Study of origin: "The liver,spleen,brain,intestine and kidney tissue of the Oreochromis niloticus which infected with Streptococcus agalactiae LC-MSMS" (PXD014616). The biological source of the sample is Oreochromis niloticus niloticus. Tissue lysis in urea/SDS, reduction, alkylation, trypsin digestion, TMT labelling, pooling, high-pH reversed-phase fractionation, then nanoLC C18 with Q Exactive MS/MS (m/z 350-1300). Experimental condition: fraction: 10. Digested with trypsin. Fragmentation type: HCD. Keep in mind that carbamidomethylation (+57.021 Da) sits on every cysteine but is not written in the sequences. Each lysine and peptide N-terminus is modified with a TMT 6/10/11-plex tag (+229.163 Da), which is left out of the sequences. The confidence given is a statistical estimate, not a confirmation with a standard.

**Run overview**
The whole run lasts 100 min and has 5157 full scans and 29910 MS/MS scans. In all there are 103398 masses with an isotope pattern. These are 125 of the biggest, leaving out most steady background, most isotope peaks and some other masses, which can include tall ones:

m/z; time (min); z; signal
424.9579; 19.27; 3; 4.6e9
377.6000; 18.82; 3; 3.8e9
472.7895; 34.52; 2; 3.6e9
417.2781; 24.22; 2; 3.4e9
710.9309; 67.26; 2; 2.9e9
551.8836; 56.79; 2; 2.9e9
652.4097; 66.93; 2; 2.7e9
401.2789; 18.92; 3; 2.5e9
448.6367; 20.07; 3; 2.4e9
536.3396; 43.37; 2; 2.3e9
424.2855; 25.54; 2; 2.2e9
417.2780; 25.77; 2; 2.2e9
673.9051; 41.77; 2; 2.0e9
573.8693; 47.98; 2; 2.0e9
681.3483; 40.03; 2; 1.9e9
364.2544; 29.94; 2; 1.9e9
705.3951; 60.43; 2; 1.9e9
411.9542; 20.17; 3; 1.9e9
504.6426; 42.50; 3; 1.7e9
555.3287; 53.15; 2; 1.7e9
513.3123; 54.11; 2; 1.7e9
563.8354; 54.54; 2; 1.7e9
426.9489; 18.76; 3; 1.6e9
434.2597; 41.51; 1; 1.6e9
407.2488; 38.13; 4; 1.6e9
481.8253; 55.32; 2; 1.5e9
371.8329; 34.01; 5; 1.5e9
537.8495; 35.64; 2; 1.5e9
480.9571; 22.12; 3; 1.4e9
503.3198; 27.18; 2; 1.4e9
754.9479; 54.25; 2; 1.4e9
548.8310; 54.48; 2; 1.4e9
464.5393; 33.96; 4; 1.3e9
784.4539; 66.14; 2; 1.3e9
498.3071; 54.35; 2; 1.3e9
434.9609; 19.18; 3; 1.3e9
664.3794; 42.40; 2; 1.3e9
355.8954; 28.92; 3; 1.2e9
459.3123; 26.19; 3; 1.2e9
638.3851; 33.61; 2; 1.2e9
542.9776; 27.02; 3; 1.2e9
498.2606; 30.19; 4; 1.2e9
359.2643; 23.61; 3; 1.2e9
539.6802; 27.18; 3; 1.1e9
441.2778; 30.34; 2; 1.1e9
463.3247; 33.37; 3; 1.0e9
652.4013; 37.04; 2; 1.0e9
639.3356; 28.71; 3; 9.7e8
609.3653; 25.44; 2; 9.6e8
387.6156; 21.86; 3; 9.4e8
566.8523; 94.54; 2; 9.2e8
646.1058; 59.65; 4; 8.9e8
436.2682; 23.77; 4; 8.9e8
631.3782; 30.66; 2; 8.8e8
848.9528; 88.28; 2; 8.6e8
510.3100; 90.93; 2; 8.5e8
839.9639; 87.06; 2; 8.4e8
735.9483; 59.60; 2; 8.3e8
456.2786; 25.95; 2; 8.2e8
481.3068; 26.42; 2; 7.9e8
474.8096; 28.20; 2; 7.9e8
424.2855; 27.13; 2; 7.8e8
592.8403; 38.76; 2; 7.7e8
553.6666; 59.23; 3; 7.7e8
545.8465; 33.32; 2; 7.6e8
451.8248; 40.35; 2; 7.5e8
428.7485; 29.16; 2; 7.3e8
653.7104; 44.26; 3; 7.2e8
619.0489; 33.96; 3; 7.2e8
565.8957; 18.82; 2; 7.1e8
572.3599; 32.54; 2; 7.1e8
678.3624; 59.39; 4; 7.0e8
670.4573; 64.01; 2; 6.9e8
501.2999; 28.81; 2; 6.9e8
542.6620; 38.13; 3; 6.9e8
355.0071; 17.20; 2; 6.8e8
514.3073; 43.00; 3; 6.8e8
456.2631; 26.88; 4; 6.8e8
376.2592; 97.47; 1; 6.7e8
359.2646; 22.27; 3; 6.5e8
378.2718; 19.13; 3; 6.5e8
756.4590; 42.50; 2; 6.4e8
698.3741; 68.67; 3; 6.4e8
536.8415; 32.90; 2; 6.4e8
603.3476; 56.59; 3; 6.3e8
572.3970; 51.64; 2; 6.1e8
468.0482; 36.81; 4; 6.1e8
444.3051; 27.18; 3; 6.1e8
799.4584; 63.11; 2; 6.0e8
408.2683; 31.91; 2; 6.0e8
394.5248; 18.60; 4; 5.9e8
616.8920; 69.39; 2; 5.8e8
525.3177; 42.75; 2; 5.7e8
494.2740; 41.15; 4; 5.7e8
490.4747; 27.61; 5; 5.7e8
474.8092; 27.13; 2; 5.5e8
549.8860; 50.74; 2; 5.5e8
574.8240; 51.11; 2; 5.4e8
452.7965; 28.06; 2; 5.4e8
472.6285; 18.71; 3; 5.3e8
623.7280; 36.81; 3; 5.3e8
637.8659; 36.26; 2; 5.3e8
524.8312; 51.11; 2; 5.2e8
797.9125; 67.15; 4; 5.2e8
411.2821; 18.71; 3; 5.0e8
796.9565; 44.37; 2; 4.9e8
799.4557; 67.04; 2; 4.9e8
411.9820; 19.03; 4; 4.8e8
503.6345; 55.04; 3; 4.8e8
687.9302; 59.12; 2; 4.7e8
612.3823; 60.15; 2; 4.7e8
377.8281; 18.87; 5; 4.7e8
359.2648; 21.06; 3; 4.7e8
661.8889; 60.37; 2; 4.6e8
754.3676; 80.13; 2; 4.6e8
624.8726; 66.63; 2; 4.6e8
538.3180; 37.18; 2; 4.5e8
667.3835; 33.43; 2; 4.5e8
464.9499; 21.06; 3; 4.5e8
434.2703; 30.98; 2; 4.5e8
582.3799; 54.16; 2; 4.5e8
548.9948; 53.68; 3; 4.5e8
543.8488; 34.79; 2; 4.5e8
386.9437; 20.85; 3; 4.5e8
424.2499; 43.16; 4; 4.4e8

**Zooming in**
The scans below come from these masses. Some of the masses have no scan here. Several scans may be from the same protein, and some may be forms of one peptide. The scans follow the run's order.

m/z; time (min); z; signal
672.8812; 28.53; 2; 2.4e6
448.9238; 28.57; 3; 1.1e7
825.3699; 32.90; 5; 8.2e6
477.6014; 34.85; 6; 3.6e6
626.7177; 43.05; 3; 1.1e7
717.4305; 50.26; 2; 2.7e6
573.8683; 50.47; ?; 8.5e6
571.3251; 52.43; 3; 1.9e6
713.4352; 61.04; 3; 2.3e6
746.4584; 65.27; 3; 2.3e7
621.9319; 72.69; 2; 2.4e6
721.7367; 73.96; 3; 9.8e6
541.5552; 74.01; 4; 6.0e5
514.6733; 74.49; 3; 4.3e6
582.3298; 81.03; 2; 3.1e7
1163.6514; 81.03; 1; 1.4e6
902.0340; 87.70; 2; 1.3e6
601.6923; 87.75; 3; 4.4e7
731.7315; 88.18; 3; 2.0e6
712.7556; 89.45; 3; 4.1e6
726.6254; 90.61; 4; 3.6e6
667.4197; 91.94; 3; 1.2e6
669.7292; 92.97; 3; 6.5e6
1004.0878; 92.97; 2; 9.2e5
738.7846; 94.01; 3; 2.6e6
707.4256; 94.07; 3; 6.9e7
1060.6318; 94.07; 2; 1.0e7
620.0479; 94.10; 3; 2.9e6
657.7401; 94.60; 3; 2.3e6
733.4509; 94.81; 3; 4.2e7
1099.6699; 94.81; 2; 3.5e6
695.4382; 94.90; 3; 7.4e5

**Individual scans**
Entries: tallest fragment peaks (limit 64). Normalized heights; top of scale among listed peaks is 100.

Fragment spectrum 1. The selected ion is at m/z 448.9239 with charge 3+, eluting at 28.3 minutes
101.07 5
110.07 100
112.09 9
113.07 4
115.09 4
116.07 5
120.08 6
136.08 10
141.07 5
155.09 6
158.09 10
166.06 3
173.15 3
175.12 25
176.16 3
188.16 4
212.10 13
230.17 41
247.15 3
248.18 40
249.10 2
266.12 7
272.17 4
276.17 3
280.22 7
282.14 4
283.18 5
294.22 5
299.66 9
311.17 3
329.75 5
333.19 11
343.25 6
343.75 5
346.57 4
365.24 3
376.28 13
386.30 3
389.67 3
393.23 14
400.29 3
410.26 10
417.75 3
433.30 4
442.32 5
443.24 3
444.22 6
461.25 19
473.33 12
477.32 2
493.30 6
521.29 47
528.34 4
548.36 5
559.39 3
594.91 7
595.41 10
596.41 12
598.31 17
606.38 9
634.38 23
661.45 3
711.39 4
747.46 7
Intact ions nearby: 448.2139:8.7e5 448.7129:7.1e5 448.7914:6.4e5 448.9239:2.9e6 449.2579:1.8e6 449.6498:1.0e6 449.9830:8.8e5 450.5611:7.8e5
Peptide call: YQLIHQGTR
ID confidence: confident
Alternative assignments: none found
Protein: Glucose-6-phosphate isomerase (GPI, I3KPD3)
Assignments: 175.12 y1; 276.17 y2; 333.19 y3; 461.25 y4; 598.31 y5; 299.66 y5++; 711.39 y6; 393.23 b1; 521.29 b2; 634.38 b3; 747.46 b4; 158.09 y1-NH3; 443.24 y4-H2O; 444.22 y4-NH3; 365.24 a1; 493.30 a2; 606.38 a3; 266.12 internal-HQ; 101.07 Imm-Q; 110.07 Imm-H; 112.09 Imm-R-NH3; 136.08 Imm-Y; 230.17 intact tag

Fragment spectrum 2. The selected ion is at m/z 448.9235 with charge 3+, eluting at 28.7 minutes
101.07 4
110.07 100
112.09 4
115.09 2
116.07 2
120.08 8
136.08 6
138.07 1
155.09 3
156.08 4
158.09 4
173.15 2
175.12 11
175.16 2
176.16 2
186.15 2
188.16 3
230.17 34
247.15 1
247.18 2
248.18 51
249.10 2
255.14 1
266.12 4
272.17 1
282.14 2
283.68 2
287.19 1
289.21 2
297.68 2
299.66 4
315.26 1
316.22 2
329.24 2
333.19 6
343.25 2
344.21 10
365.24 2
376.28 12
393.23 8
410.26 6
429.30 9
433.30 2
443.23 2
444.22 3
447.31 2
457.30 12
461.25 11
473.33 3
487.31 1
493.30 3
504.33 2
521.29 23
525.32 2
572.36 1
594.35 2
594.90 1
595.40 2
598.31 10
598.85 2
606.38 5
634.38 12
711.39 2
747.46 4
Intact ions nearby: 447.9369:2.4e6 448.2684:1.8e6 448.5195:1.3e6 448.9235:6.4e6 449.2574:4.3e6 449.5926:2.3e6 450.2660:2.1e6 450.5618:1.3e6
The same precursor as scan 1 and at about the same time. Shared peaks include that scan's b3, b4, y1, y3, y4, y5, y5++ and y6.
Peptide call: YQLIHQGTR
ID confidence: confident
Alternative assignments: none found
Protein: Glucose-6-phosphate isomerase (GPI, I3KPD3)
Assignments: 175.12 y1; 333.19 y3; 461.25 y4; 598.31 y5; 299.66 y5++; 711.39 y6; 393.23 b1; 521.29 b2; 634.38 b3; 747.46 b4; 158.09 y1-NH3; 443.23 y4-H2O; 444.22 y4-NH3; 365.24 a1; 493.30 a2; 606.38 a3; 266.12 internal-HQ; 101.07 Imm-Q; 110.07 Imm-H; 112.09 Imm-R-NH3; 136.08 Imm-Y; 230.17 intact tag

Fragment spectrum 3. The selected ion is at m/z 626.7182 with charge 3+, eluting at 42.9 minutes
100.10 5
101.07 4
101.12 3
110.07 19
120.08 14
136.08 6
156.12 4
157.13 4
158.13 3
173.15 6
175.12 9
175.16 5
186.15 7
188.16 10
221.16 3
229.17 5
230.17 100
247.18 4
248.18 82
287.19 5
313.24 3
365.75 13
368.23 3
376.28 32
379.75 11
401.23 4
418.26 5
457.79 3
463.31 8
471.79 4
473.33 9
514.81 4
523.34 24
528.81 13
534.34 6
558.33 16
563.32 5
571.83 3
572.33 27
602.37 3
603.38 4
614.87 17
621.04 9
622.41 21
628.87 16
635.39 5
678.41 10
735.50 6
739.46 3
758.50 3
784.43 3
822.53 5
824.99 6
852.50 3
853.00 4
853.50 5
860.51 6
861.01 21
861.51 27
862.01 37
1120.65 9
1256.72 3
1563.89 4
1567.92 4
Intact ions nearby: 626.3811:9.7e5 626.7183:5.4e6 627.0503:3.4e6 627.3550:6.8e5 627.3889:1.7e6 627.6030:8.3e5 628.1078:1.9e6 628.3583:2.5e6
Peptide call: GNKPSNSIVFK
ID confidence: confident
Alternative assignments: none found
Protein: Glucose-6-phosphate isomerase (GPI, I3KPD3)
Assignments: 376.28 y1; 523.34 y2; 622.41 y3; 735.50 y4; 822.53 y5; 1120.65 y8; 739.46 y9++; 287.19 b1; 401.23 b2; 758.50 b3; 379.75 b3++; 471.79 b5++; 528.81 b6++; 572.33 b7++; 1256.72 b8; 628.87 b8++; 678.41 b9++; 563.32 b7-H2O++; 621.04 precursor-NH3+++; 120.08 Imm-F; 230.17 intact tag

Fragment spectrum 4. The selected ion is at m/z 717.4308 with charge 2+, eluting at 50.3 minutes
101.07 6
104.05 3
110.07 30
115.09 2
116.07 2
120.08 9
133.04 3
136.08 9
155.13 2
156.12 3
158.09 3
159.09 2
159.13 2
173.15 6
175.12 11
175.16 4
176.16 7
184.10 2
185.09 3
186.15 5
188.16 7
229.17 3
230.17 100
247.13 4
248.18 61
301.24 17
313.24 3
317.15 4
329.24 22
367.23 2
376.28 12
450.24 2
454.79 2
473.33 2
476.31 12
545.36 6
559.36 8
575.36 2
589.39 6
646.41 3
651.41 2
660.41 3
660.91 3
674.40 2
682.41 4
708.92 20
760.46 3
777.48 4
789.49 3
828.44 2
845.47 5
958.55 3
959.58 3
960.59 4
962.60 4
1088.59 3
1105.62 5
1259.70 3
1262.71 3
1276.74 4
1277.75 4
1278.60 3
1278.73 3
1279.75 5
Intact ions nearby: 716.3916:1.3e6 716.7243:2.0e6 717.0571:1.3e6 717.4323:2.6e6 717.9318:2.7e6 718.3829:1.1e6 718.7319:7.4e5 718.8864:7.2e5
Peptide call: VFLGNKPSN
ID confidence: confident
Alternative assignments: none found
Protein: Glucose-6-phosphate isomerase (GPI, I3KPD3)
Assignments: 317.15 y3; 674.40 y4; 845.47 y6; 958.55 y7; 1105.62 y8; 329.24 b1; 476.31 b2; 589.39 b3; 646.41 b4; 760.46 b5; 559.36 b6++; 651.41 b8++; 828.44 y6-NH3; 1088.59 y8-NH3; 301.24 a1; 708.92 precursor-NH3++; 120.08 Imm-F; 230.17 intact tag

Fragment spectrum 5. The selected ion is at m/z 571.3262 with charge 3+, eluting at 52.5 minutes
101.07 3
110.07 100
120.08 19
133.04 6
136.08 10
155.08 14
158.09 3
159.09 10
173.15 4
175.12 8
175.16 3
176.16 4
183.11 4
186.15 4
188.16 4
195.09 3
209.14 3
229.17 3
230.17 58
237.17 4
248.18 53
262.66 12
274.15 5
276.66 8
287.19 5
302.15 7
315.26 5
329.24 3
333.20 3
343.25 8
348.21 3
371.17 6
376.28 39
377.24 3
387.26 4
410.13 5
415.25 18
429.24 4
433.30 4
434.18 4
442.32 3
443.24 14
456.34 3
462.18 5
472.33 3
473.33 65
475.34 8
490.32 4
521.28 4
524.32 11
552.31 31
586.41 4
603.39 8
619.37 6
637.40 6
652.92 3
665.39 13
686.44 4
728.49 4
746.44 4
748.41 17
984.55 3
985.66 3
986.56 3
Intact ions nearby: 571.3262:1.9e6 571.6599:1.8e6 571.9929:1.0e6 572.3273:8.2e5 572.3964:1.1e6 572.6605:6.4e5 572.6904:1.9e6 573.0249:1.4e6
Peptide call: GQHLPGFCLPK
ID confidence: confident
Alternative assignments: none found
Protein: GCN1 activator of EIF2AK4 (GCN1, I3KG97)
Assignments: 376.28 y1; 473.33 y2; 237.17 y2++; 586.41 y3; 746.44 y4; 287.19 b1; 415.25 b2; 552.31 b3; 276.66 b3++; 665.39 b4; 333.20 b4++; 387.26 a2; 524.32 a3; 637.40 a4; 155.08 internal-PG; 302.15 internal-PGF; 371.17 internal-CLP; 462.18 internal-PGFC; 101.07 Imm-Q; 110.07 Imm-H; 120.08 Imm-F; 133.04 Imm-C(cam); 230.17 intact tag

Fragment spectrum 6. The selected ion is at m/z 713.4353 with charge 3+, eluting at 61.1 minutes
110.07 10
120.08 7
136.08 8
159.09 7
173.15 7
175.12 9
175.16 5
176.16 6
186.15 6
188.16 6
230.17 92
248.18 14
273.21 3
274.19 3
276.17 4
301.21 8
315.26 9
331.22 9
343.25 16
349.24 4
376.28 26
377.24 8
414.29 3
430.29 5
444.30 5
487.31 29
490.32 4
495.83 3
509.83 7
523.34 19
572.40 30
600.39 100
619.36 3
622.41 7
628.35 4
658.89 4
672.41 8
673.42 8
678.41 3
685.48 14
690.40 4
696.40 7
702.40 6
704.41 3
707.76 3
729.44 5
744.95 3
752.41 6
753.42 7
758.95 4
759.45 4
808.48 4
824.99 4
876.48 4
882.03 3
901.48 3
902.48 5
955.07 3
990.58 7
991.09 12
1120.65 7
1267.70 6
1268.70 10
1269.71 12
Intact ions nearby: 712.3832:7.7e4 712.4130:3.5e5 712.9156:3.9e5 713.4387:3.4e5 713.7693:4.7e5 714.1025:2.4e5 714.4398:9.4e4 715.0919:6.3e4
Relative to scan 3, this peptide measures about 260.15 Da heavier. Shared peaks include scan 3's y1, y2, y3 and y8. Moved by the same mass, divided by the ion's charge: that scan's b3++ to 509.83 (b5++ here), b6++ to 658.89 (b8++ here), b7++ to 702.40 (b9++ here), b8++ to 758.95 (b10++ here), b9++ to 808.48 (b11++ here).
Peptide call: FLGNKPSNSIVFK
ID confidence: confident
Alternative assignments: none found
Protein: Glucose-6-phosphate isomerase (GPI, I3KPD3)
Assignments: 376.28 y1; 523.34 y2; 622.41 y3; 1120.65 y8; 824.99 y11++; 377.24 b1; 490.32 b2; 509.83 b5++; 658.89 b8++; 702.40 b9++; 758.95 b10++; 808.48 b11++; 349.24 a1; 707.76 precursor-NH3+++; 120.08 Imm-F; 230.17 intact tag; 759.45 b10++ isotope

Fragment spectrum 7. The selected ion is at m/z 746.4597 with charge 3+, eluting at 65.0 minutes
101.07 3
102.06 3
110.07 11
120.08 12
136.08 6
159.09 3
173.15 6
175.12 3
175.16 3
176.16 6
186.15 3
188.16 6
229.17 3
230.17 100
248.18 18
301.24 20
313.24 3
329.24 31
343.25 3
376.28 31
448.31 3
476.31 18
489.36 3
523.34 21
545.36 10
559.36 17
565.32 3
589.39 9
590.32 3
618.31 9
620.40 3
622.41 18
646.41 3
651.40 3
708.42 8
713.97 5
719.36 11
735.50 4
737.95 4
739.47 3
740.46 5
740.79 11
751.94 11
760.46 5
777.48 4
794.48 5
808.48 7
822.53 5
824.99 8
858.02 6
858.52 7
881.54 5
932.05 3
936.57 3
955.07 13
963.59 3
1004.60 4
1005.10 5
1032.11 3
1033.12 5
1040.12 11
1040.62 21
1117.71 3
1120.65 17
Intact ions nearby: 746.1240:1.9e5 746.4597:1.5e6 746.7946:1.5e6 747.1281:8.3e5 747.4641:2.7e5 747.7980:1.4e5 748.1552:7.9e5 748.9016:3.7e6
Compared with scan 6, this peptide measures about 99.07 Da heavier. The peaks in common include that scan's y1, y2, y3, y8 and y11++. Moved by the same mass, divided by the ion's charge: scan 6's b1 to 476.31 (b2 here), b2 to 589.39 (b3 here), b5++ to 559.36 (b6++ here), b8++ to 708.42 (b9++ here), b9++ to 751.94 (b10++ here).
Peptide call: VFLGNKPSNSIVFK
ID confidence: confident
Alternative assignments: none found
Protein: Glucose-6-phosphate isomerase (GPI, I3KPD3)
Assignments: 376.28 y1; 523.34 y2; 622.41 y3; 735.50 y4; 822.53 y5; 936.57 y6; 1120.65 y8; 739.47 y9++; 824.99 y11++; 881.54 y12++; 955.07 y13++; 329.24 b1; 476.31 b2; 589.39 b3; 646.41 b4; 760.46 b5; 1117.71 b6; 559.36 b6++; 651.40 b8++; 708.42 b9++; 751.94 b10++; 808.48 b11++; 858.02 b12++; 301.24 a1; 448.31 a2; 740.46 precursor-H2O+++; 740.79 precursor-NH3+++; 120.08 Imm-F; 230.17 intact tag; 858.52 b12++ isotope

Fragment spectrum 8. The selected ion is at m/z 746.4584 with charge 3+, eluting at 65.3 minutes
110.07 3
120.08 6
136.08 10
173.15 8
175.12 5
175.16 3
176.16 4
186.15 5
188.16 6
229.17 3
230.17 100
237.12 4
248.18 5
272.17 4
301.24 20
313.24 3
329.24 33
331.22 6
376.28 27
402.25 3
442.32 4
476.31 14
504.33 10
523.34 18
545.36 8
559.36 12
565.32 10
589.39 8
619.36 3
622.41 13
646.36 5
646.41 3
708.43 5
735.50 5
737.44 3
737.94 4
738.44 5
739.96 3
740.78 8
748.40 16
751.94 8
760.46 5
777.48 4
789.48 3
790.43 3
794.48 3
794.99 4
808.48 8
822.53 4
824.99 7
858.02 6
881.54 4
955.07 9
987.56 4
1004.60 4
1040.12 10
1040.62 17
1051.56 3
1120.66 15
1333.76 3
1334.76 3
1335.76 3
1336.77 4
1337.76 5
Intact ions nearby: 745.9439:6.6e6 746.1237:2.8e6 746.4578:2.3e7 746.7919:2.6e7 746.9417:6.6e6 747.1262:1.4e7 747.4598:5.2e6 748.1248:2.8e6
The same precursor as scan 7 and at about the same time. Recurring here: scan 7's y2, y3, y4, y5, y8, y11++, y12++ and y13++.
Peptide call: VFLGNKPSNSIVFK
ID confidence: confident
Alternative assignments: none found
Protein: Glucose-6-phosphate isomerase (GPI, I3KPD3)
Assignments: 376.28 y1; 523.34 y2; 622.41 y3; 735.50 y4; 822.53 y5; 1120.66 y8; 824.99 y11++; 881.54 y12++; 955.07 y13++; 329.24 b1; 476.31 b2; 589.39 b3; 646.41 b4; 760.46 b5; 559.36 b6++; 708.43 b9++; 751.94 b10++; 808.48 b11++; 858.02 b12++; 301.24 a1; 740.78 precursor-NH3+++; 120.08 Imm-F; 230.17 intact tag

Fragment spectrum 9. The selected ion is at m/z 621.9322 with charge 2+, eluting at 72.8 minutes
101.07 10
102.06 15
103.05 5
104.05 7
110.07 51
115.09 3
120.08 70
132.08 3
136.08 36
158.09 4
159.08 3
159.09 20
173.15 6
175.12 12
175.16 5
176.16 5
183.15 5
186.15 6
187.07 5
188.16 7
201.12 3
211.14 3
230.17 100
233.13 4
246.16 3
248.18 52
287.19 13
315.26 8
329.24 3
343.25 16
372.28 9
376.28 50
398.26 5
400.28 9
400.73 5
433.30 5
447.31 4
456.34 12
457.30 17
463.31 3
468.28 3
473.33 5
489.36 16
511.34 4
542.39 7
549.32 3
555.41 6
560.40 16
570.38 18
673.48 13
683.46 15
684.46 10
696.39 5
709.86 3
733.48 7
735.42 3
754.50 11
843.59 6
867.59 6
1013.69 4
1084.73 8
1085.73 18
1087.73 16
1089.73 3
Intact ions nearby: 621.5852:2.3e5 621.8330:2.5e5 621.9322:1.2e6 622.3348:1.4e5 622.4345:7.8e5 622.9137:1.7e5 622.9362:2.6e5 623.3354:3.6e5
Peptide call: GLGILALK
ID confidence: confident
Alternative assignments: none found
Protein: GCN1 activator of EIF2AK4 (GCN1, I3KG97)
Assignments: 376.28 y1; 489.36 y2; 560.40 y3; 673.48 y4; 843.59 y6; 287.19 b1; 400.28 b2; 457.30 b3; 570.38 b4; 683.46 b5; 754.50 b6; 867.59 b7; 542.39 y3-H2O; 372.28 a2; 230.17 intact tag

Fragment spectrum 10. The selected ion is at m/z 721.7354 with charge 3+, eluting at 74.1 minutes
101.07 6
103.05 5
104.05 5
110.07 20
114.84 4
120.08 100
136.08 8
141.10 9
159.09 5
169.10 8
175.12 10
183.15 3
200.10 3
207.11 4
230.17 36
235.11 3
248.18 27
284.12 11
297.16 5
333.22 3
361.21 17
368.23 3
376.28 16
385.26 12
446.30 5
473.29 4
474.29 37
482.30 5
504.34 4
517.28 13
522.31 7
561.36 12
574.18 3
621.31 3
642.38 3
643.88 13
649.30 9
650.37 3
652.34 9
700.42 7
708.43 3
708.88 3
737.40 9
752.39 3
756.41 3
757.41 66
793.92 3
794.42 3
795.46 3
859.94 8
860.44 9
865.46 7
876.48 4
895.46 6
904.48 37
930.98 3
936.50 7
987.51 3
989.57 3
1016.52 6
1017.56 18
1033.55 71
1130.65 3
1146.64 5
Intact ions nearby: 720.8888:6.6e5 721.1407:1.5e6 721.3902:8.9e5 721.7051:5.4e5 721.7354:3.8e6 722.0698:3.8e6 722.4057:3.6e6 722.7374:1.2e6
Peptide call: MIPADFLIPAQSQHPIR
ID confidence: confident
Alternative assignments: none found
Protein: Glucose-6-phosphate isomerase (GPI, I3KPD3)
Assignments: 175.12 y1; 385.26 y3; 522.31 y4; 650.37 y5; 737.40 y6; 865.46 y7; 936.50 y8; 1033.55 y9; 517.28 y9++; 1146.64 y10; 361.21 b1; 474.29 b2; 642.38 b4; 757.41 b5; 904.48 b6; 1017.56 b7; 1130.65 b8; 368.23 y3-NH3; 1016.52 y9-NH3; 333.22 a1; 446.30 a2; 876.48 a6; 989.57 a7; 141.10 internal-PA-CO; 169.10 internal-PA; 200.10 internal-AQ; 284.12 internal-PAD; 297.16 internal-PAQ; 649.30 internal-PAQSQH; 101.07 Imm-Q; 104.05 Imm-M; 110.07 Imm-H; 120.08 Imm-F; 230.17 intact tag

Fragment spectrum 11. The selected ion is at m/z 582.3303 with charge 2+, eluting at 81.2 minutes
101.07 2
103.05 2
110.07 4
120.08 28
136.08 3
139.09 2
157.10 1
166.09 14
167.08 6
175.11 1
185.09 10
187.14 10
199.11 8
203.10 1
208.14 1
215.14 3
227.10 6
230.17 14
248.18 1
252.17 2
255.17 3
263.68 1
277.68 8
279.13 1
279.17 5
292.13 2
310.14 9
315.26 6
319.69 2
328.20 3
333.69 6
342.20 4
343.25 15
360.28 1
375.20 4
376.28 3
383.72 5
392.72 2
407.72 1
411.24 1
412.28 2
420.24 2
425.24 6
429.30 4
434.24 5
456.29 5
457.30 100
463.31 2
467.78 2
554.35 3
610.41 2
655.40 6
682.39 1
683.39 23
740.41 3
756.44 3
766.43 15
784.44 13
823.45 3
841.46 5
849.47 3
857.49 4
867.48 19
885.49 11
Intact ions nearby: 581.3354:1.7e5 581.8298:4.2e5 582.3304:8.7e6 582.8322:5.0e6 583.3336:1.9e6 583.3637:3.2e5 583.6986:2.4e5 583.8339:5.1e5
Peptide call: LNPETTLF
ID confidence: confident
Alternative assignments: none found
Protein: Glucose-6-phosphate isomerase (GPI, I3KPD3)
Assignments: 166.09 y1; 279.17 y2; 343.25 b1; 457.30 b2; 554.35 b3; 683.39 b4; 784.44 b5; 885.49 b6; 766.43 b5-H2O; 867.48 b6-H2O; 315.26 a1; 429.30 a2; 655.40 a4; 756.44 a5; 857.49 a6; 175.11 internal-TT-CO; 185.09 internal-TT-H2O; 187.14 internal-TL-CO; 199.11 internal-PE-CO; 203.10 internal-TT; 215.14 internal-TL; 227.10 internal-PE; 120.08 Imm-F; 230.17 intact tag

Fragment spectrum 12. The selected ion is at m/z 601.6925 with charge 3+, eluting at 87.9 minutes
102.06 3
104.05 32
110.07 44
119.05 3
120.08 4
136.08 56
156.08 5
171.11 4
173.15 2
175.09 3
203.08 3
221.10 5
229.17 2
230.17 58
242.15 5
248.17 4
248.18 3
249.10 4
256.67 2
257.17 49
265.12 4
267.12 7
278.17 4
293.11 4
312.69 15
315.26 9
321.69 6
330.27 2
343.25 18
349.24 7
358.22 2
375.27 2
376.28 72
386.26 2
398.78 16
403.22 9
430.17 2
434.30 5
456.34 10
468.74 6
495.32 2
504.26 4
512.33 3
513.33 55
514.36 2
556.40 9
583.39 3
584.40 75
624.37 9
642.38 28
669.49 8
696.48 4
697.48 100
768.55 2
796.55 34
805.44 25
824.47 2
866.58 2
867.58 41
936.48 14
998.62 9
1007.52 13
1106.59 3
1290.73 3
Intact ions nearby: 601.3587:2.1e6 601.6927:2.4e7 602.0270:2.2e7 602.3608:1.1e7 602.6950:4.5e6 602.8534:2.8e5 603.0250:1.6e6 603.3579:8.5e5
Peptide call: ILGALVAMYEHK
ID confidence: confident
Alternative assignments: none found
Protein: Glucose-6-phosphate isomerase (GPI, I3KPD3)
Assignments: 376.28 y1; 513.33 y2; 257.17 y2++; 642.38 y3; 321.69 y3++; 805.44 y4; 403.22 y4++; 936.48 y5; 468.74 y5++; 1007.52 y6; 504.26 y6++; 1106.59 y7; 343.25 b1; 456.34 b2; 584.40 b4; 697.48 b5; 796.55 b6; 867.58 b7; 998.62 b8; 1290.73 b10; 495.32 y2-H2O; 624.37 y3-H2O; 312.69 y3-H2O++; 315.26 a1; 556.40 a4; 669.49 a5; 768.55 a6; 171.11 internal-LG; 175.09 internal-AM-CO; 203.08 internal-AM; 242.15 internal-LGA; 265.12 internal-YE-CO; 293.11 internal-YE; 430.17 internal-YEH; 102.06 Imm-E; 104.05 Imm-M; 110.07 Imm-H; 136.08 Imm-Y; 230.17 intact tag

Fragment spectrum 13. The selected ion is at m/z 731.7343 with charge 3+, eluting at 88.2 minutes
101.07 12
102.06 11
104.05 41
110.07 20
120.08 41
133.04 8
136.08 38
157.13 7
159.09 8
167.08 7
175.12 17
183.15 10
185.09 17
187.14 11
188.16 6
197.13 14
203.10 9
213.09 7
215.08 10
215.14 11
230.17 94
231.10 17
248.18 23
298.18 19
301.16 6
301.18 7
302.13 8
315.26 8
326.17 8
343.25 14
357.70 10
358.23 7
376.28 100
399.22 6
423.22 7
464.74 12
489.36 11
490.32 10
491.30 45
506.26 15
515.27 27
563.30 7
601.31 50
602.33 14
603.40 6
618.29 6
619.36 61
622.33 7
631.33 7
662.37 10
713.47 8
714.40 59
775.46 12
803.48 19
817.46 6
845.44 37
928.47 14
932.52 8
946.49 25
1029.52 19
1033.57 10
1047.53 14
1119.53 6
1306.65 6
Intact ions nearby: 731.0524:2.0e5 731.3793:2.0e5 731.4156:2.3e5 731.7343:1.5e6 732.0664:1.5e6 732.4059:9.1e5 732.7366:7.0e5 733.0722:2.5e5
Peptide call: QQDIMTTLTEAIQDK
ID confidence: confident
Alternative assignments: none found
Protein: GCN1 activator of EIF2AK4 (GCN1, I3KG97)
Assignments: 376.28 y1; 491.30 y2; 619.36 y3; 803.48 y5; 932.52 y6; 1033.57 y7; 358.23 b1; 601.31 b3; 714.40 b4; 845.44 b5; 946.49 b6; 1047.53 b7; 301.18 y3-H2O++; 928.47 b6-H2O; 1029.52 b7-H2O; 185.09 internal-TT-H2O; 187.14 internal-TL-CO; 197.13 internal-TL-H2O; 203.10 internal-TT; 213.09 internal-TE-H2O; 215.14 internal-TL; 231.10 internal-TE; 302.13 internal-TEA; 101.07 Imm-Q; 102.06 Imm-E; 104.05 Imm-M; 230.17 intact tag

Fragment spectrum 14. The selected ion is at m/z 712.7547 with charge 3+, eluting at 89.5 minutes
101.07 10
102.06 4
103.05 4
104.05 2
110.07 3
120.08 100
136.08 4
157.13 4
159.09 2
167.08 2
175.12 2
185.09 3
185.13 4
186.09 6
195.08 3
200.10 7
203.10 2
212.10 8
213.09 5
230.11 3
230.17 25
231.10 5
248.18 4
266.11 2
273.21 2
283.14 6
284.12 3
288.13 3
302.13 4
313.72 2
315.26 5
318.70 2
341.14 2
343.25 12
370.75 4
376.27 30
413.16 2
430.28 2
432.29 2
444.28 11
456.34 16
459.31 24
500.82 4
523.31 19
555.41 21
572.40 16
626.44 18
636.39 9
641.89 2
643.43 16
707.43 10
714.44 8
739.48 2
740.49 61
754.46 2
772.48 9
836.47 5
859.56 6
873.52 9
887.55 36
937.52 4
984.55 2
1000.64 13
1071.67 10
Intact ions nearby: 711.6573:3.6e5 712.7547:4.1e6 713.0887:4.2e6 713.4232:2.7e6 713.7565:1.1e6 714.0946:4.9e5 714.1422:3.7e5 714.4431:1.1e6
Peptide call: ILVANFLAQTEALM[+15.9949]K
ID confidence: confident
Alternative assignments: none found
Protein: Glucose-6-phosphate isomerase (GPI, I3KPD3)
Assignments: 376.27 y1; 523.31 y2; 636.39 y3; 318.70 y3++; 707.43 y4; 836.47 y5; 937.52 y6; 343.25 b1; 456.34 b2; 555.41 b3; 626.44 b4; 740.49 b5; 887.55 b6; 1000.64 b7; 1071.67 b8; 459.31 y2-CH4SO; 572.40 y3-CH4SO; 643.43 y4-CH4SO; 772.48 y5-CH4SO; 873.52 y6-CH4SO; 315.26 a1; 859.56 a6; 157.13 internal-LA-CO; 185.13 internal-LA; 186.09 internal-AN; 200.10 internal-AQ; 203.10 internal-TE-CO; 212.10 internal-QT-H2O; 213.09 internal-TE-H2O; 230.11 internal-QT; 231.10 internal-TE; 284.12 internal-TEA-H2O; 302.13 internal-TEA; 101.07 Imm-Q; 102.06 Imm-E; 104.05 Imm-M; 120.08 Imm-F; 230.17 intact tag

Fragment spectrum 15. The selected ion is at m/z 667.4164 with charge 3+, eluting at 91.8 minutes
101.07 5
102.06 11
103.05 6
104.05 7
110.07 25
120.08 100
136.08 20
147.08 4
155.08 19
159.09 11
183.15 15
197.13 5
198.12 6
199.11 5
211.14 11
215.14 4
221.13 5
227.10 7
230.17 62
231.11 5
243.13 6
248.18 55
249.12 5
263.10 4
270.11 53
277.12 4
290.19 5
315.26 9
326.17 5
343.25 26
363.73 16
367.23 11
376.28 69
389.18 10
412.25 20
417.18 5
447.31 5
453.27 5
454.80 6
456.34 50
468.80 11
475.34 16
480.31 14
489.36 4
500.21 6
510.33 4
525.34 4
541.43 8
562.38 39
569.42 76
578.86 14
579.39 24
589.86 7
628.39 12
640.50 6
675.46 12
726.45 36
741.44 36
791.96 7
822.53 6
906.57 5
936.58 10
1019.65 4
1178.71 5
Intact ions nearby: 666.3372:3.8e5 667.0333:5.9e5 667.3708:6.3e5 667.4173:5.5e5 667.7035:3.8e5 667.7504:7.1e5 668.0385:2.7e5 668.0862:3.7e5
Peptide call: HLVFPLLEFLSVK
ID confidence: confident
Alternative assignments: none found
Protein: Eukaryotic translation initiation factor 3 subunit E (eif3ea, A0A669EC15)
Assignments: 376.28 y1; 475.34 y2; 562.38 y3; 675.46 y4; 822.53 y5; 367.23 b1; 480.31 b2; 579.39 b3; 290.19 b3++; 726.45 b4; 363.73 b4++; 412.25 b5++; 936.58 b6; 468.80 b6++; 525.34 b7++; 1178.71 b8; 589.86 b8++; 183.15 internal-PL-CO; 211.14 internal-PL; 215.14 internal-LE-CO; 243.13 internal-LE; 249.12 internal-EF-CO; 277.12 internal-EF; 453.27 internal-PLLE; 102.06 Imm-E; 110.07 Imm-H; 120.08 Imm-F; 230.17 intact tag

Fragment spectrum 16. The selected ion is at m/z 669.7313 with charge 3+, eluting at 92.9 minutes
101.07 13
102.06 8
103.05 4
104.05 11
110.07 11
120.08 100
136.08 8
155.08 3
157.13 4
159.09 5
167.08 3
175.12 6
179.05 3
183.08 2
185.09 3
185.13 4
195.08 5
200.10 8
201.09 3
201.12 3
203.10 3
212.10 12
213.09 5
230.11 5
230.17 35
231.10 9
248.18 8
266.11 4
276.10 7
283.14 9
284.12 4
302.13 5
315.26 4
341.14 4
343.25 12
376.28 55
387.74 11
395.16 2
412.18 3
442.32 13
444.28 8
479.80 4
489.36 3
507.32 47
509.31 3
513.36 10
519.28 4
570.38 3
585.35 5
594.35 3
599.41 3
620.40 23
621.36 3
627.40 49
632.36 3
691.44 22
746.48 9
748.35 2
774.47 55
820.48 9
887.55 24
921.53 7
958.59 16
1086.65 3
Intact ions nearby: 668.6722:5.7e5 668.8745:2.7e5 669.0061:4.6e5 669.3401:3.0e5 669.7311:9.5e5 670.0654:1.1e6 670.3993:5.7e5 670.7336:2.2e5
Against scan 14, the neutral mass is about 129.07 Da lighter. Recurring here: scan 14's b1 and y1. Moved by the same mass: scan 14's y3 to 507.32 (y2 here).
Peptide call: LVANFLAQTEALMK
ID confidence: confident
Alternative assignments: none found
Protein: Glucose-6-phosphate isomerase (GPI, I3KPD3)
Assignments: 376.28 y1; 507.32 y2; 620.40 y3; 691.44 y4; 820.48 y5; 921.53 y6; 343.25 b1; 442.32 b2; 513.36 b3; 627.40 b4; 774.47 b5; 887.55 b6; 958.59 b7; 1086.65 b8; 315.26 a1; 599.41 a4; 746.48 a5; 157.13 internal-LA-CO; 183.08 internal-EA-H2O; 185.13 internal-LA; 200.10 internal-AQ; 201.09 internal-EA; 203.10 internal-TE-CO; 212.10 internal-QT-H2O; 213.09 internal-TE-H2O; 230.11 internal-QT; 231.10 internal-TE; 284.12 internal-TEA-H2O; 302.13 internal-TEA; 101.07 Imm-Q; 102.06 Imm-E; 104.05 Imm-M; 120.08 Imm-F; 230.17 intact tag

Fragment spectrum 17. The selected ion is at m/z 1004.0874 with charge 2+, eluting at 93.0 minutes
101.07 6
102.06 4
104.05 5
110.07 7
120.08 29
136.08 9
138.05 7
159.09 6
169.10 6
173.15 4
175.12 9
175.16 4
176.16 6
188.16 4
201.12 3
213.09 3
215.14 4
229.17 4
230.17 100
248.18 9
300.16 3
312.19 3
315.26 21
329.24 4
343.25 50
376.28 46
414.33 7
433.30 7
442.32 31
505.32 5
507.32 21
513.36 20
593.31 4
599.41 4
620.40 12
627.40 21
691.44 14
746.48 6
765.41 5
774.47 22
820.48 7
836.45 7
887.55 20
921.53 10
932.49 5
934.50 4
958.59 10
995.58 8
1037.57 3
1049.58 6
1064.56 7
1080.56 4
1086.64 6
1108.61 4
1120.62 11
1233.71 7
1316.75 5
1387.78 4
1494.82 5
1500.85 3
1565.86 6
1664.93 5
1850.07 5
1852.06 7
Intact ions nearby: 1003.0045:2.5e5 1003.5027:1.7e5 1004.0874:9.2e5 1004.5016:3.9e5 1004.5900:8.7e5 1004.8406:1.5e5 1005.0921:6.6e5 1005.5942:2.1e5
The same neutral mass as scan 16, in a different charge state and at about the same time. Recurring here: that scan's b7, b8, y1, y2, y3, y4, y5 and y6.
Peptide call: LVANFLAQTEALMK
ID confidence: confident
Alternative assignments: none found
Protein: Glucose-6-phosphate isomerase (GPI, I3KPD3)
Assignments: 376.28 y1; 507.32 y2; 620.40 y3; 691.44 y4; 820.48 y5; 921.53 y6; 1049.58 y7; 1120.62 y8; 1233.71 y9; 1494.82 y11; 1565.86 y12; 1664.93 y13; 343.25 b1; 442.32 b2; 513.36 b3; 627.40 b4; 774.47 b5; 887.55 b6; 958.59 b7; 1086.64 b8; 1316.75 b10; 1387.78 b11; 1500.85 b12; 315.26 a1; 414.33 a2; 599.41 a4; 746.48 a5; 995.58 precursor-NH3++; 101.07 Imm-Q; 102.06 Imm-E; 104.05 Imm-M; 120.08 Imm-F; 230.17 intact tag

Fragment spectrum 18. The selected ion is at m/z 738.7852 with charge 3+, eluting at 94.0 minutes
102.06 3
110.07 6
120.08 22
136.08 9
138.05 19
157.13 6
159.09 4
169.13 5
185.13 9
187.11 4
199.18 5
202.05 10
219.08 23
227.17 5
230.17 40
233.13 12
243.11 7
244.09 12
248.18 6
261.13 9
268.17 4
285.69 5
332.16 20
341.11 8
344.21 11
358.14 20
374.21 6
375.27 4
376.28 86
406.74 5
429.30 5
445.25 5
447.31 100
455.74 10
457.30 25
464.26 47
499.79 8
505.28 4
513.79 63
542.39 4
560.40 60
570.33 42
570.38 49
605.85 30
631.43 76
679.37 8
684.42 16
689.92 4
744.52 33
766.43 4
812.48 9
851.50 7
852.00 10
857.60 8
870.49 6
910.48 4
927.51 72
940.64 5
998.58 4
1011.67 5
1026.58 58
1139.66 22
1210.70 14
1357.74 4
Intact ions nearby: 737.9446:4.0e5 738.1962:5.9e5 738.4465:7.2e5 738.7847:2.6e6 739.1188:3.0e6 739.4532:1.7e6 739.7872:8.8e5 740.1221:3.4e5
Peptide call: NLINQDVLAM[+15.9949]LLALAK
ID confidence: confident
Alternative assignments: none found
Protein: Glucose-6-phosphate isomerase (GPI, I3KPD3)
Assignments: 376.28 y1; 447.31 y2; 560.40 y3; 631.43 y4; 744.52 y5; 857.60 y6; 429.30 y6++; 344.21 b1; 457.30 b2; 570.38 b3; 684.42 b4; 812.48 b5; 927.51 b6; 1026.58 b7; 1139.66 b8; 1210.70 b9; 1357.74 b10; 940.64 y7-CH4SO; 1011.67 y8-CH4SO; 910.48 b6-NH3; 542.39 a3; 998.58 a7; 157.13 internal-LA-CO; 185.13 internal-LA; 199.18 internal-LI-CO; 219.08 internal-AM[+15.9949]; 227.17 internal-LI; 233.13 internal-M[+15.9949]L-CO; 243.11 internal-NQ; 244.09 internal-QD; 261.13 internal-M[+15.9949]L; 332.16 internal-LAM[+15.9949]; 358.14 internal-NQD; 374.21 internal-M[+15.9949]LL; 445.25 internal-LAM[+15.9949]L; 230.17 intact tag

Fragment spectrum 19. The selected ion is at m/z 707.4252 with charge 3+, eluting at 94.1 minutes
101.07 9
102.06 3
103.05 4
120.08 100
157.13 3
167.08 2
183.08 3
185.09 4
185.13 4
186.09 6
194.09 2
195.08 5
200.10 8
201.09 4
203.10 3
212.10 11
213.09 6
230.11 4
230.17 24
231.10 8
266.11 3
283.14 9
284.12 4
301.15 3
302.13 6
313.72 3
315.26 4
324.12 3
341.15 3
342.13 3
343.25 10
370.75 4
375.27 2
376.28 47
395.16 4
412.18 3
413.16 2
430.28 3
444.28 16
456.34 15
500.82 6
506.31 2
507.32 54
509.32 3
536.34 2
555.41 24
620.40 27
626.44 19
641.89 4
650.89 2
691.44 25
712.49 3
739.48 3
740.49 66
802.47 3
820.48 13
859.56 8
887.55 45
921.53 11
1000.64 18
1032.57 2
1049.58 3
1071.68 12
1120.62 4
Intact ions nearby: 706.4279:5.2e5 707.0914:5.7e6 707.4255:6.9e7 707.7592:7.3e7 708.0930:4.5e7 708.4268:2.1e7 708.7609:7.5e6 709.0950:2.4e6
Compared with scan 14, the neutral mass is about 15.99 Da lighter. Recurring here: that scan's b2, b3, b4, b5, b6, b7, b8 and y1. Shifted by that mass: scan 14's y2 to 507.32, y3 to 620.40, y4 to 691.44, y5 to 820.48, y6 to 921.53.
Peptide call: ILVANFLAQTEALMK
ID confidence: confident
Alternative assignments: none found
Protein: Glucose-6-phosphate isomerase (GPI, I3KPD3)
Assignments: 376.28 y1; 507.32 y2; 620.40 y3; 691.44 y4; 820.48 y5; 921.53 y6; 1049.58 y7; 1120.62 y8; 343.25 b1; 456.34 b2; 555.41 b3; 626.44 b4; 740.49 b5; 887.55 b6; 1000.64 b7; 1071.68 b8; 802.47 y5-H2O; 1032.57 y7-NH3; 315.26 a1; 712.49 a5; 859.56 a6; 157.13 internal-LA-CO; 183.08 internal-EA-H2O; 185.13 internal-LA; 186.09 internal-AN; 200.10 internal-AQ; 201.09 internal-EA; 203.10 internal-TE-CO; 212.10 internal-QT-H2O; 213.09 internal-TE-H2O; 230.11 internal-QT; 231.10 internal-TE; 283.14 internal-AQT-H2O; 284.12 internal-TEA-H2O; 301.15 internal-AQT; 302.13 internal-TEA; 101.07 Imm-Q; 102.06 Imm-E; 120.08 Imm-F; 230.17 intact tag

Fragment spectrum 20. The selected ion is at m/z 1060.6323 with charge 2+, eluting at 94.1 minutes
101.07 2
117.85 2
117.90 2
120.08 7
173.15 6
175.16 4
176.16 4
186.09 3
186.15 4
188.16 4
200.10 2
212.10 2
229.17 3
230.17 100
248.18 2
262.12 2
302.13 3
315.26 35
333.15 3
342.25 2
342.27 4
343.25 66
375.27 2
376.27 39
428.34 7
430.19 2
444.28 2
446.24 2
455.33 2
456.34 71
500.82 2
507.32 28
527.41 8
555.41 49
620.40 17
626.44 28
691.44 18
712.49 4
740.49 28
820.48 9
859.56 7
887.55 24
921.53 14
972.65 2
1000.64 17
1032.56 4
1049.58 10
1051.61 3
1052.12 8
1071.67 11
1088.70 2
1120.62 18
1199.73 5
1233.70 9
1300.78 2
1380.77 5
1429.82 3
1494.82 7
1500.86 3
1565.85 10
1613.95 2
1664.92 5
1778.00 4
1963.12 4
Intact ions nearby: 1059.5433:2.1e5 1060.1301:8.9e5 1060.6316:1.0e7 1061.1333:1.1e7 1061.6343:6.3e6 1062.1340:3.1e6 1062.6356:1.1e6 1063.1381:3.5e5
Same neutral mass as scan 19, at another charge and at about the same time. Shared peaks include scan 19's y1, y2, y3, y4, y5, y6, y7 and y8.
Peptide call: ILVANFLAQTEALMK
ID confidence: confident
Alternative assignments: none found
Protein: Glucose-6-phosphate isomerase (GPI, I3KPD3)
Assignments: 376.27 y1; 507.32 y2; 620.40 y3; 691.44 y4; 820.48 y5; 921.53 y6; 1049.58 y7; 1120.62 y8; 1233.70 y9; 1380.77 y10; 1494.82 y11; 1565.85 y12; 1664.92 y13; 1778.00 y14; 343.25 b1; 456.34 b2; 555.41 b3; 626.44 b4; 740.49 b5; 887.55 b6; 1000.64 b7; 1071.67 b8; 1199.73 b9; 1300.78 b10; 1429.82 b11; 1500.86 b12; 1613.95 b13; 1032.56 y7-NH3; 315.26 a1; 428.34 a2; 527.41 a3; 712.49 a5; 859.56 a6; 972.65 a7; 1052.12 precursor-NH3++; 186.09 internal-AN; 200.10 internal-AQ; 262.12 internal-NF; 302.13 internal-TEA; 333.15 internal-ANF; 430.19 internal-AQTE; 446.24 internal-ANFL; 101.07 Imm-Q; 120.08 Imm-F; 230.17 intact tag

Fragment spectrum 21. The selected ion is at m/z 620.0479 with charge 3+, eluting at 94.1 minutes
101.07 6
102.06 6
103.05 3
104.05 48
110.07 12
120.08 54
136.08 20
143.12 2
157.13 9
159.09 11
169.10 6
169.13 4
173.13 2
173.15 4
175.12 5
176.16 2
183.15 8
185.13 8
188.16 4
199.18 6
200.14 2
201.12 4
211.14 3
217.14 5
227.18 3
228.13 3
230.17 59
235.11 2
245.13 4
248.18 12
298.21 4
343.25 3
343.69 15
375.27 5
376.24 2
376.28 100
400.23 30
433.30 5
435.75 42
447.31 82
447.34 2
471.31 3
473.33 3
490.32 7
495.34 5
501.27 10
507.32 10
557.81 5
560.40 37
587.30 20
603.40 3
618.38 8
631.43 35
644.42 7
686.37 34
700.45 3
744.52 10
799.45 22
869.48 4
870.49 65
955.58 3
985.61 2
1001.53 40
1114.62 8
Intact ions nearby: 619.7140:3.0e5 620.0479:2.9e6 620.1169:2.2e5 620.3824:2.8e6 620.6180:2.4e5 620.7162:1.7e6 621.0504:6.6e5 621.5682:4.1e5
Relative to scan 18, the neutral mass is about 356.21 Da lighter. The peaks in common include that scan's y1, y2, y3, y4 and y5. Shifted by that mass: that scan's b10 to 1001.53 (b7 here).
Peptide call: NQDVLAMLLALAK
ID confidence: confident
Alternative assignments: none found
Protein: Glucose-6-phosphate isomerase (GPI, I3KPD3)
Assignments: 376.28 y1; 447.31 y2; 560.40 y3; 631.43 y4; 744.52 y5; 587.30 b3; 686.37 b4; 799.45 b5; 870.49 b6; 1001.53 b7; 1114.62 b8; 157.13 internal-LA-CO; 185.13 internal-LA; 199.18 internal-LL-CO; 217.14 internal-ML-CO; 227.18 internal-LL; 245.13 internal-ML; 298.21 internal-LLA; 101.07 Imm-Q; 104.05 Imm-M; 230.17 intact tag

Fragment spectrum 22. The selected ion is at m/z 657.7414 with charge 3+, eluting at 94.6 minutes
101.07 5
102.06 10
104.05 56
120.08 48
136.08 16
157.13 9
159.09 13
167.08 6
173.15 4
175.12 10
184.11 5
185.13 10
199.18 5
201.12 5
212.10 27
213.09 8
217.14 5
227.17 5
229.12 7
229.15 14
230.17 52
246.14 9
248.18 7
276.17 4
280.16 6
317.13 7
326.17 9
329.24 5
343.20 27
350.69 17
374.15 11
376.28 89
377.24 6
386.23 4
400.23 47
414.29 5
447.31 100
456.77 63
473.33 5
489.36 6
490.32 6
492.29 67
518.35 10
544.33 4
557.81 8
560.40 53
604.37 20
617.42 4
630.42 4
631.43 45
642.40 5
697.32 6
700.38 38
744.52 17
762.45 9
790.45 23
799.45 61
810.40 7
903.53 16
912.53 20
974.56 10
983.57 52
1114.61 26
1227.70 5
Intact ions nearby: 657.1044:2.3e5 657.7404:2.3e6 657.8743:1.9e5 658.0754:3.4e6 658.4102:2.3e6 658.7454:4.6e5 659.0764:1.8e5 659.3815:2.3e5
Against scan 21, this peptide measures about 113.08 Da heavier. Shared peaks include that scan's y1, y2, y3, y4 and y5. Moved by the same mass: that scan's b3 to 700.38 (b4 here), b4 to 799.45 (b5 here), b5 to 912.53 (b6 here), b6 to 983.57 (b7 here), b7 to 1114.61 (b8 here).
Peptide call: INQDVLAMLLALAK
ID confidence: confident
Alternative assignments: none found
Protein: Glucose-6-phosphate isomerase (GPI, I3KPD3)
Assignments: 376.28 y1; 447.31 y2; 560.40 y3; 631.43 y4; 744.52 y5; 700.38 b4; 799.45 b5; 912.53 b6; 983.57 b7; 1114.61 b8; 1227.70 b9; 157.13 internal-LA-CO; 185.13 internal-LA; 199.18 internal-LL-CO; 227.17 internal-LL; 101.07 Imm-Q; 104.05 Imm-M; 230.17 intact tag

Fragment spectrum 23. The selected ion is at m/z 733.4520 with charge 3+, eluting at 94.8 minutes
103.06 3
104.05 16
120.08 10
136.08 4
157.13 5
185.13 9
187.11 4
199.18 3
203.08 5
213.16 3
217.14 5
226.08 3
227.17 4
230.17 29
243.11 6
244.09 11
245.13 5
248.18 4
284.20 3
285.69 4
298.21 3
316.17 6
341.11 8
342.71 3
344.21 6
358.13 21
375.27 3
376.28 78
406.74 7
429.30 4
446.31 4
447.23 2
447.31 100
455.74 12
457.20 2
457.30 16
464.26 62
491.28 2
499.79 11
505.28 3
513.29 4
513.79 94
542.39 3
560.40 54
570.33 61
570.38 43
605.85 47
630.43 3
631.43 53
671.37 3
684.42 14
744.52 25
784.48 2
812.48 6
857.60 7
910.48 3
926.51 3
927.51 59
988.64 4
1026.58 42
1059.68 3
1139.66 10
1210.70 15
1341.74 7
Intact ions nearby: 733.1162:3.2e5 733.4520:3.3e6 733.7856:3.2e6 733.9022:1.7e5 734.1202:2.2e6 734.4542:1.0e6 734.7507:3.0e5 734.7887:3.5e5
Against scan 18, the neutral mass is about 16.00 Da lighter. Recurring here: that scan's b9, y1, y2, y3, y4, y5, y6 and y6++. Shifted by that mass: scan 18's b10 to 1341.74.
Peptide call: NLINQDVLAMLLALAK
ID confidence: confident
Alternative assignments: none found
Protein: Glucose-6-phosphate isomerase (GPI, I3KPD3)
Assignments: 376.28 y1; 447.31 y2; 560.40 y3; 631.43 y4; 744.52 y5; 857.60 y6; 429.30 y6++; 988.64 y7; 1059.68 y8; 344.21 b1; 457.30 b2; 570.38 b3; 684.42 b4; 812.48 b5; 927.51 b6; 1026.58 b7; 1139.66 b8; 1210.70 b9; 1341.74 b10; 910.48 b6-NH3; 542.39 a3; 157.13 internal-LA-CO; 185.13 internal-LA; 199.18 internal-LI-CO; 203.08 internal-AM; 213.16 internal-VL; 217.14 internal-ML-CO; 227.17 internal-LI; 243.11 internal-NQ; 244.09 internal-QD; 245.13 internal-ML; 284.20 internal-VLA; 298.21 internal-LLA; 316.17 internal-LAM; 358.13 internal-NQD; 457.20 internal-NQDV; 104.05 Imm-M; 230.17 intact tag

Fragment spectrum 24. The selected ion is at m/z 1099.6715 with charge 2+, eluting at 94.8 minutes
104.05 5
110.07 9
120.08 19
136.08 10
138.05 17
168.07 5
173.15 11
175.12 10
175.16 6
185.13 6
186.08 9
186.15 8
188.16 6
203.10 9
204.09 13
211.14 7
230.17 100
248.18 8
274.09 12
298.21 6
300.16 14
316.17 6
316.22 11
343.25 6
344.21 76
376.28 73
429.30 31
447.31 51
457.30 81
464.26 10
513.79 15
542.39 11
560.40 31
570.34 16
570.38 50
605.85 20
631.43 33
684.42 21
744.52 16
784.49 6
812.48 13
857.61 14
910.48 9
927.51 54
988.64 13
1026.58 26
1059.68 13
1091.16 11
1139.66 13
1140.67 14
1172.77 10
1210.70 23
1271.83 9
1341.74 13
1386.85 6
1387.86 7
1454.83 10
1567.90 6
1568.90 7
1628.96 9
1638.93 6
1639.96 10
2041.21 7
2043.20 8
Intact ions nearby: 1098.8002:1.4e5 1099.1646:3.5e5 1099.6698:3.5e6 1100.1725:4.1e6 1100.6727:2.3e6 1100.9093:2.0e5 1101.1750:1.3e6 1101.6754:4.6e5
The same neutral mass as scan 23, at another charge and at about the same time. The peaks in common include scan 23's y1, y2, y3, y4, y5, y6, y7 and y8.
Peptide call: NLINQDVLAMLLALAK
ID confidence: confident
Alternative assignments: none found
Protein: Glucose-6-phosphate isomerase (GPI, I3KPD3)
Assignments: 376.28 y1; 447.31 y2; 560.40 y3; 631.43 y4; 744.52 y5; 857.61 y6; 988.64 y7; 1059.68 y8; 1172.77 y9; 1271.83 y10; 1386.85 y11; 1628.96 y13; 344.21 b1; 457.30 b2; 570.38 b3; 684.42 b4; 812.48 b5; 927.51 b6; 1026.58 b7; 1139.66 b8; 1210.70 b9; 1341.74 b10; 1454.83 b11; 1567.90 b12; 1638.93 b13; 910.48 b6-NH3; 316.22 a1; 429.30 a2; 542.39 a3; 784.49 a5; 1091.16 precursor-NH3++; 185.13 internal-LA; 298.21 internal-LLA; 316.17 internal-LAM; 104.05 Imm-M; 230.17 intact tag; 1140.67 b8 isotope; 1387.86 y11 isotope; 1568.90 b12 isotope

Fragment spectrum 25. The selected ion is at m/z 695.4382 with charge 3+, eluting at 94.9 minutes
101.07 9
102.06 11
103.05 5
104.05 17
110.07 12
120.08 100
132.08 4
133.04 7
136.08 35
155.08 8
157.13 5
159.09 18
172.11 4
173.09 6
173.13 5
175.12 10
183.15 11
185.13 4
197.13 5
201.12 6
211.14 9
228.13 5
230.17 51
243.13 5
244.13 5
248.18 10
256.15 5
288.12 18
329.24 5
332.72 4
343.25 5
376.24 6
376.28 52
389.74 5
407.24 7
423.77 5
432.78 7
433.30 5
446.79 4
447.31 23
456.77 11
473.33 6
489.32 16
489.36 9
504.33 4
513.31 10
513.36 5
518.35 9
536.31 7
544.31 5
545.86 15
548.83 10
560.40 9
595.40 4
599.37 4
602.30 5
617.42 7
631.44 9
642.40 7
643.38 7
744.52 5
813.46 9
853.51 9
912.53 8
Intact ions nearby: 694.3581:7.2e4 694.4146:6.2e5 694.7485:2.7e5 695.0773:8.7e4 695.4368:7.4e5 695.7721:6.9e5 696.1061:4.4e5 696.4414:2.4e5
Relative to scan 22, the neutral mass is about 113.09 Da heavier. Recurring here: that scan's y1, y2, y3, y4 and y5. Shifted by that mass: that scan's b4 to 813.46 (b5 here), b5 to 912.53 (b6 here).
Peptide call: LINQDVLAMLLALAK
ID confidence: confident
Alternative assignments: none found
Protein: Glucose-6-phosphate isomerase (GPI, I3KPD3)
Assignments: 376.28 y1; 447.31 y2; 560.40 y3; 631.44 y4; 744.52 y5; 343.25 b1; 813.46 b5; 912.53 b6; 101.07 Imm-Q; 104.05 Imm-M; 230.17 intact tag

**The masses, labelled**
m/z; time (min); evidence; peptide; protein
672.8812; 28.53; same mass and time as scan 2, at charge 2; YQLIHQGTR; GPI
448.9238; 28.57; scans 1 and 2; YQLIHQGTR; GPI
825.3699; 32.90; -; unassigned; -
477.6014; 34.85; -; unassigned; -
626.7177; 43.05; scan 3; GNKPSNSIVFK; GPI
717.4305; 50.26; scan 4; VFLGNKPSN; GPI
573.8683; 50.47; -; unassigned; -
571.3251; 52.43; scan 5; GQHLPGFCLPK; GCN1
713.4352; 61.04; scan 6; FLGNKPSNSIVFK; GPI
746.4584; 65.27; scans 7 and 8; VFLGNKPSNSIVFK; GPI
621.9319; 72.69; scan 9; GLGILALK; GCN1
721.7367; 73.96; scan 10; MIPADFLIPAQSQHPIR; GPI
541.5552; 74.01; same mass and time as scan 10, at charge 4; MIPADFLIPAQSQHPIR; GPI
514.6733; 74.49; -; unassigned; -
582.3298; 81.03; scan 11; LNPETTLF; GPI
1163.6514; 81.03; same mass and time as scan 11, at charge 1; LNPETTLF; GPI
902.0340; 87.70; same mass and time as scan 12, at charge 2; ILGALVAMYEHK; GPI
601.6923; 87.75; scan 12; ILGALVAMYEHK; GPI
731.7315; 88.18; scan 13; QQDIMTTLTEAIQDK; GCN1
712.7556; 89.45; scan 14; ILVANFLAQTEALM[+15.9949]K; GPI
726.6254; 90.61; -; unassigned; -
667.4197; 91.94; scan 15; HLVFPLLEFLSVK; eif3ea
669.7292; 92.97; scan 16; LVANFLAQTEALMK; GPI
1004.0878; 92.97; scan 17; LVANFLAQTEALMK; GPI
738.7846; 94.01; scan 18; NLINQDVLAM[+15.9949]LLALAK; GPI
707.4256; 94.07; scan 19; ILVANFLAQTEALMK; GPI
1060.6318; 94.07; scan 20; ILVANFLAQTEALMK; GPI
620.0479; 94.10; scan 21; NQDVLAMLLALAK; GPI
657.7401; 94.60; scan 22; INQDVLAMLLALAK; GPI
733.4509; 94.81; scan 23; NLINQDVLAMLLALAK; GPI
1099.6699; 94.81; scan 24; NLINQDVLAMLLALAK; GPI
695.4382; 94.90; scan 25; LINQDVLAMLLALAK; GPI

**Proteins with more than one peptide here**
- Scans 1, 2, 3, 4, 6, 7, 8, 10, 11, 12, 14, 16, 17, 18, 19, 20, 21, 22, 23, 24 and 25: 14 peptides of Glucose-6-phosphate isomerase (GPI, I3KPD3). These scans cover residues 57-72, 198-205, 390-415, 422-436, 465-478 and 484-495 of its 552 residues.
- Scans 5, 9 and 13: 3 peptides of GCN1 activator of EIF2AK4 (GCN1, I3KG97). These scans cover residues 1399-1421 and 2240-2250 of its 2654 residues.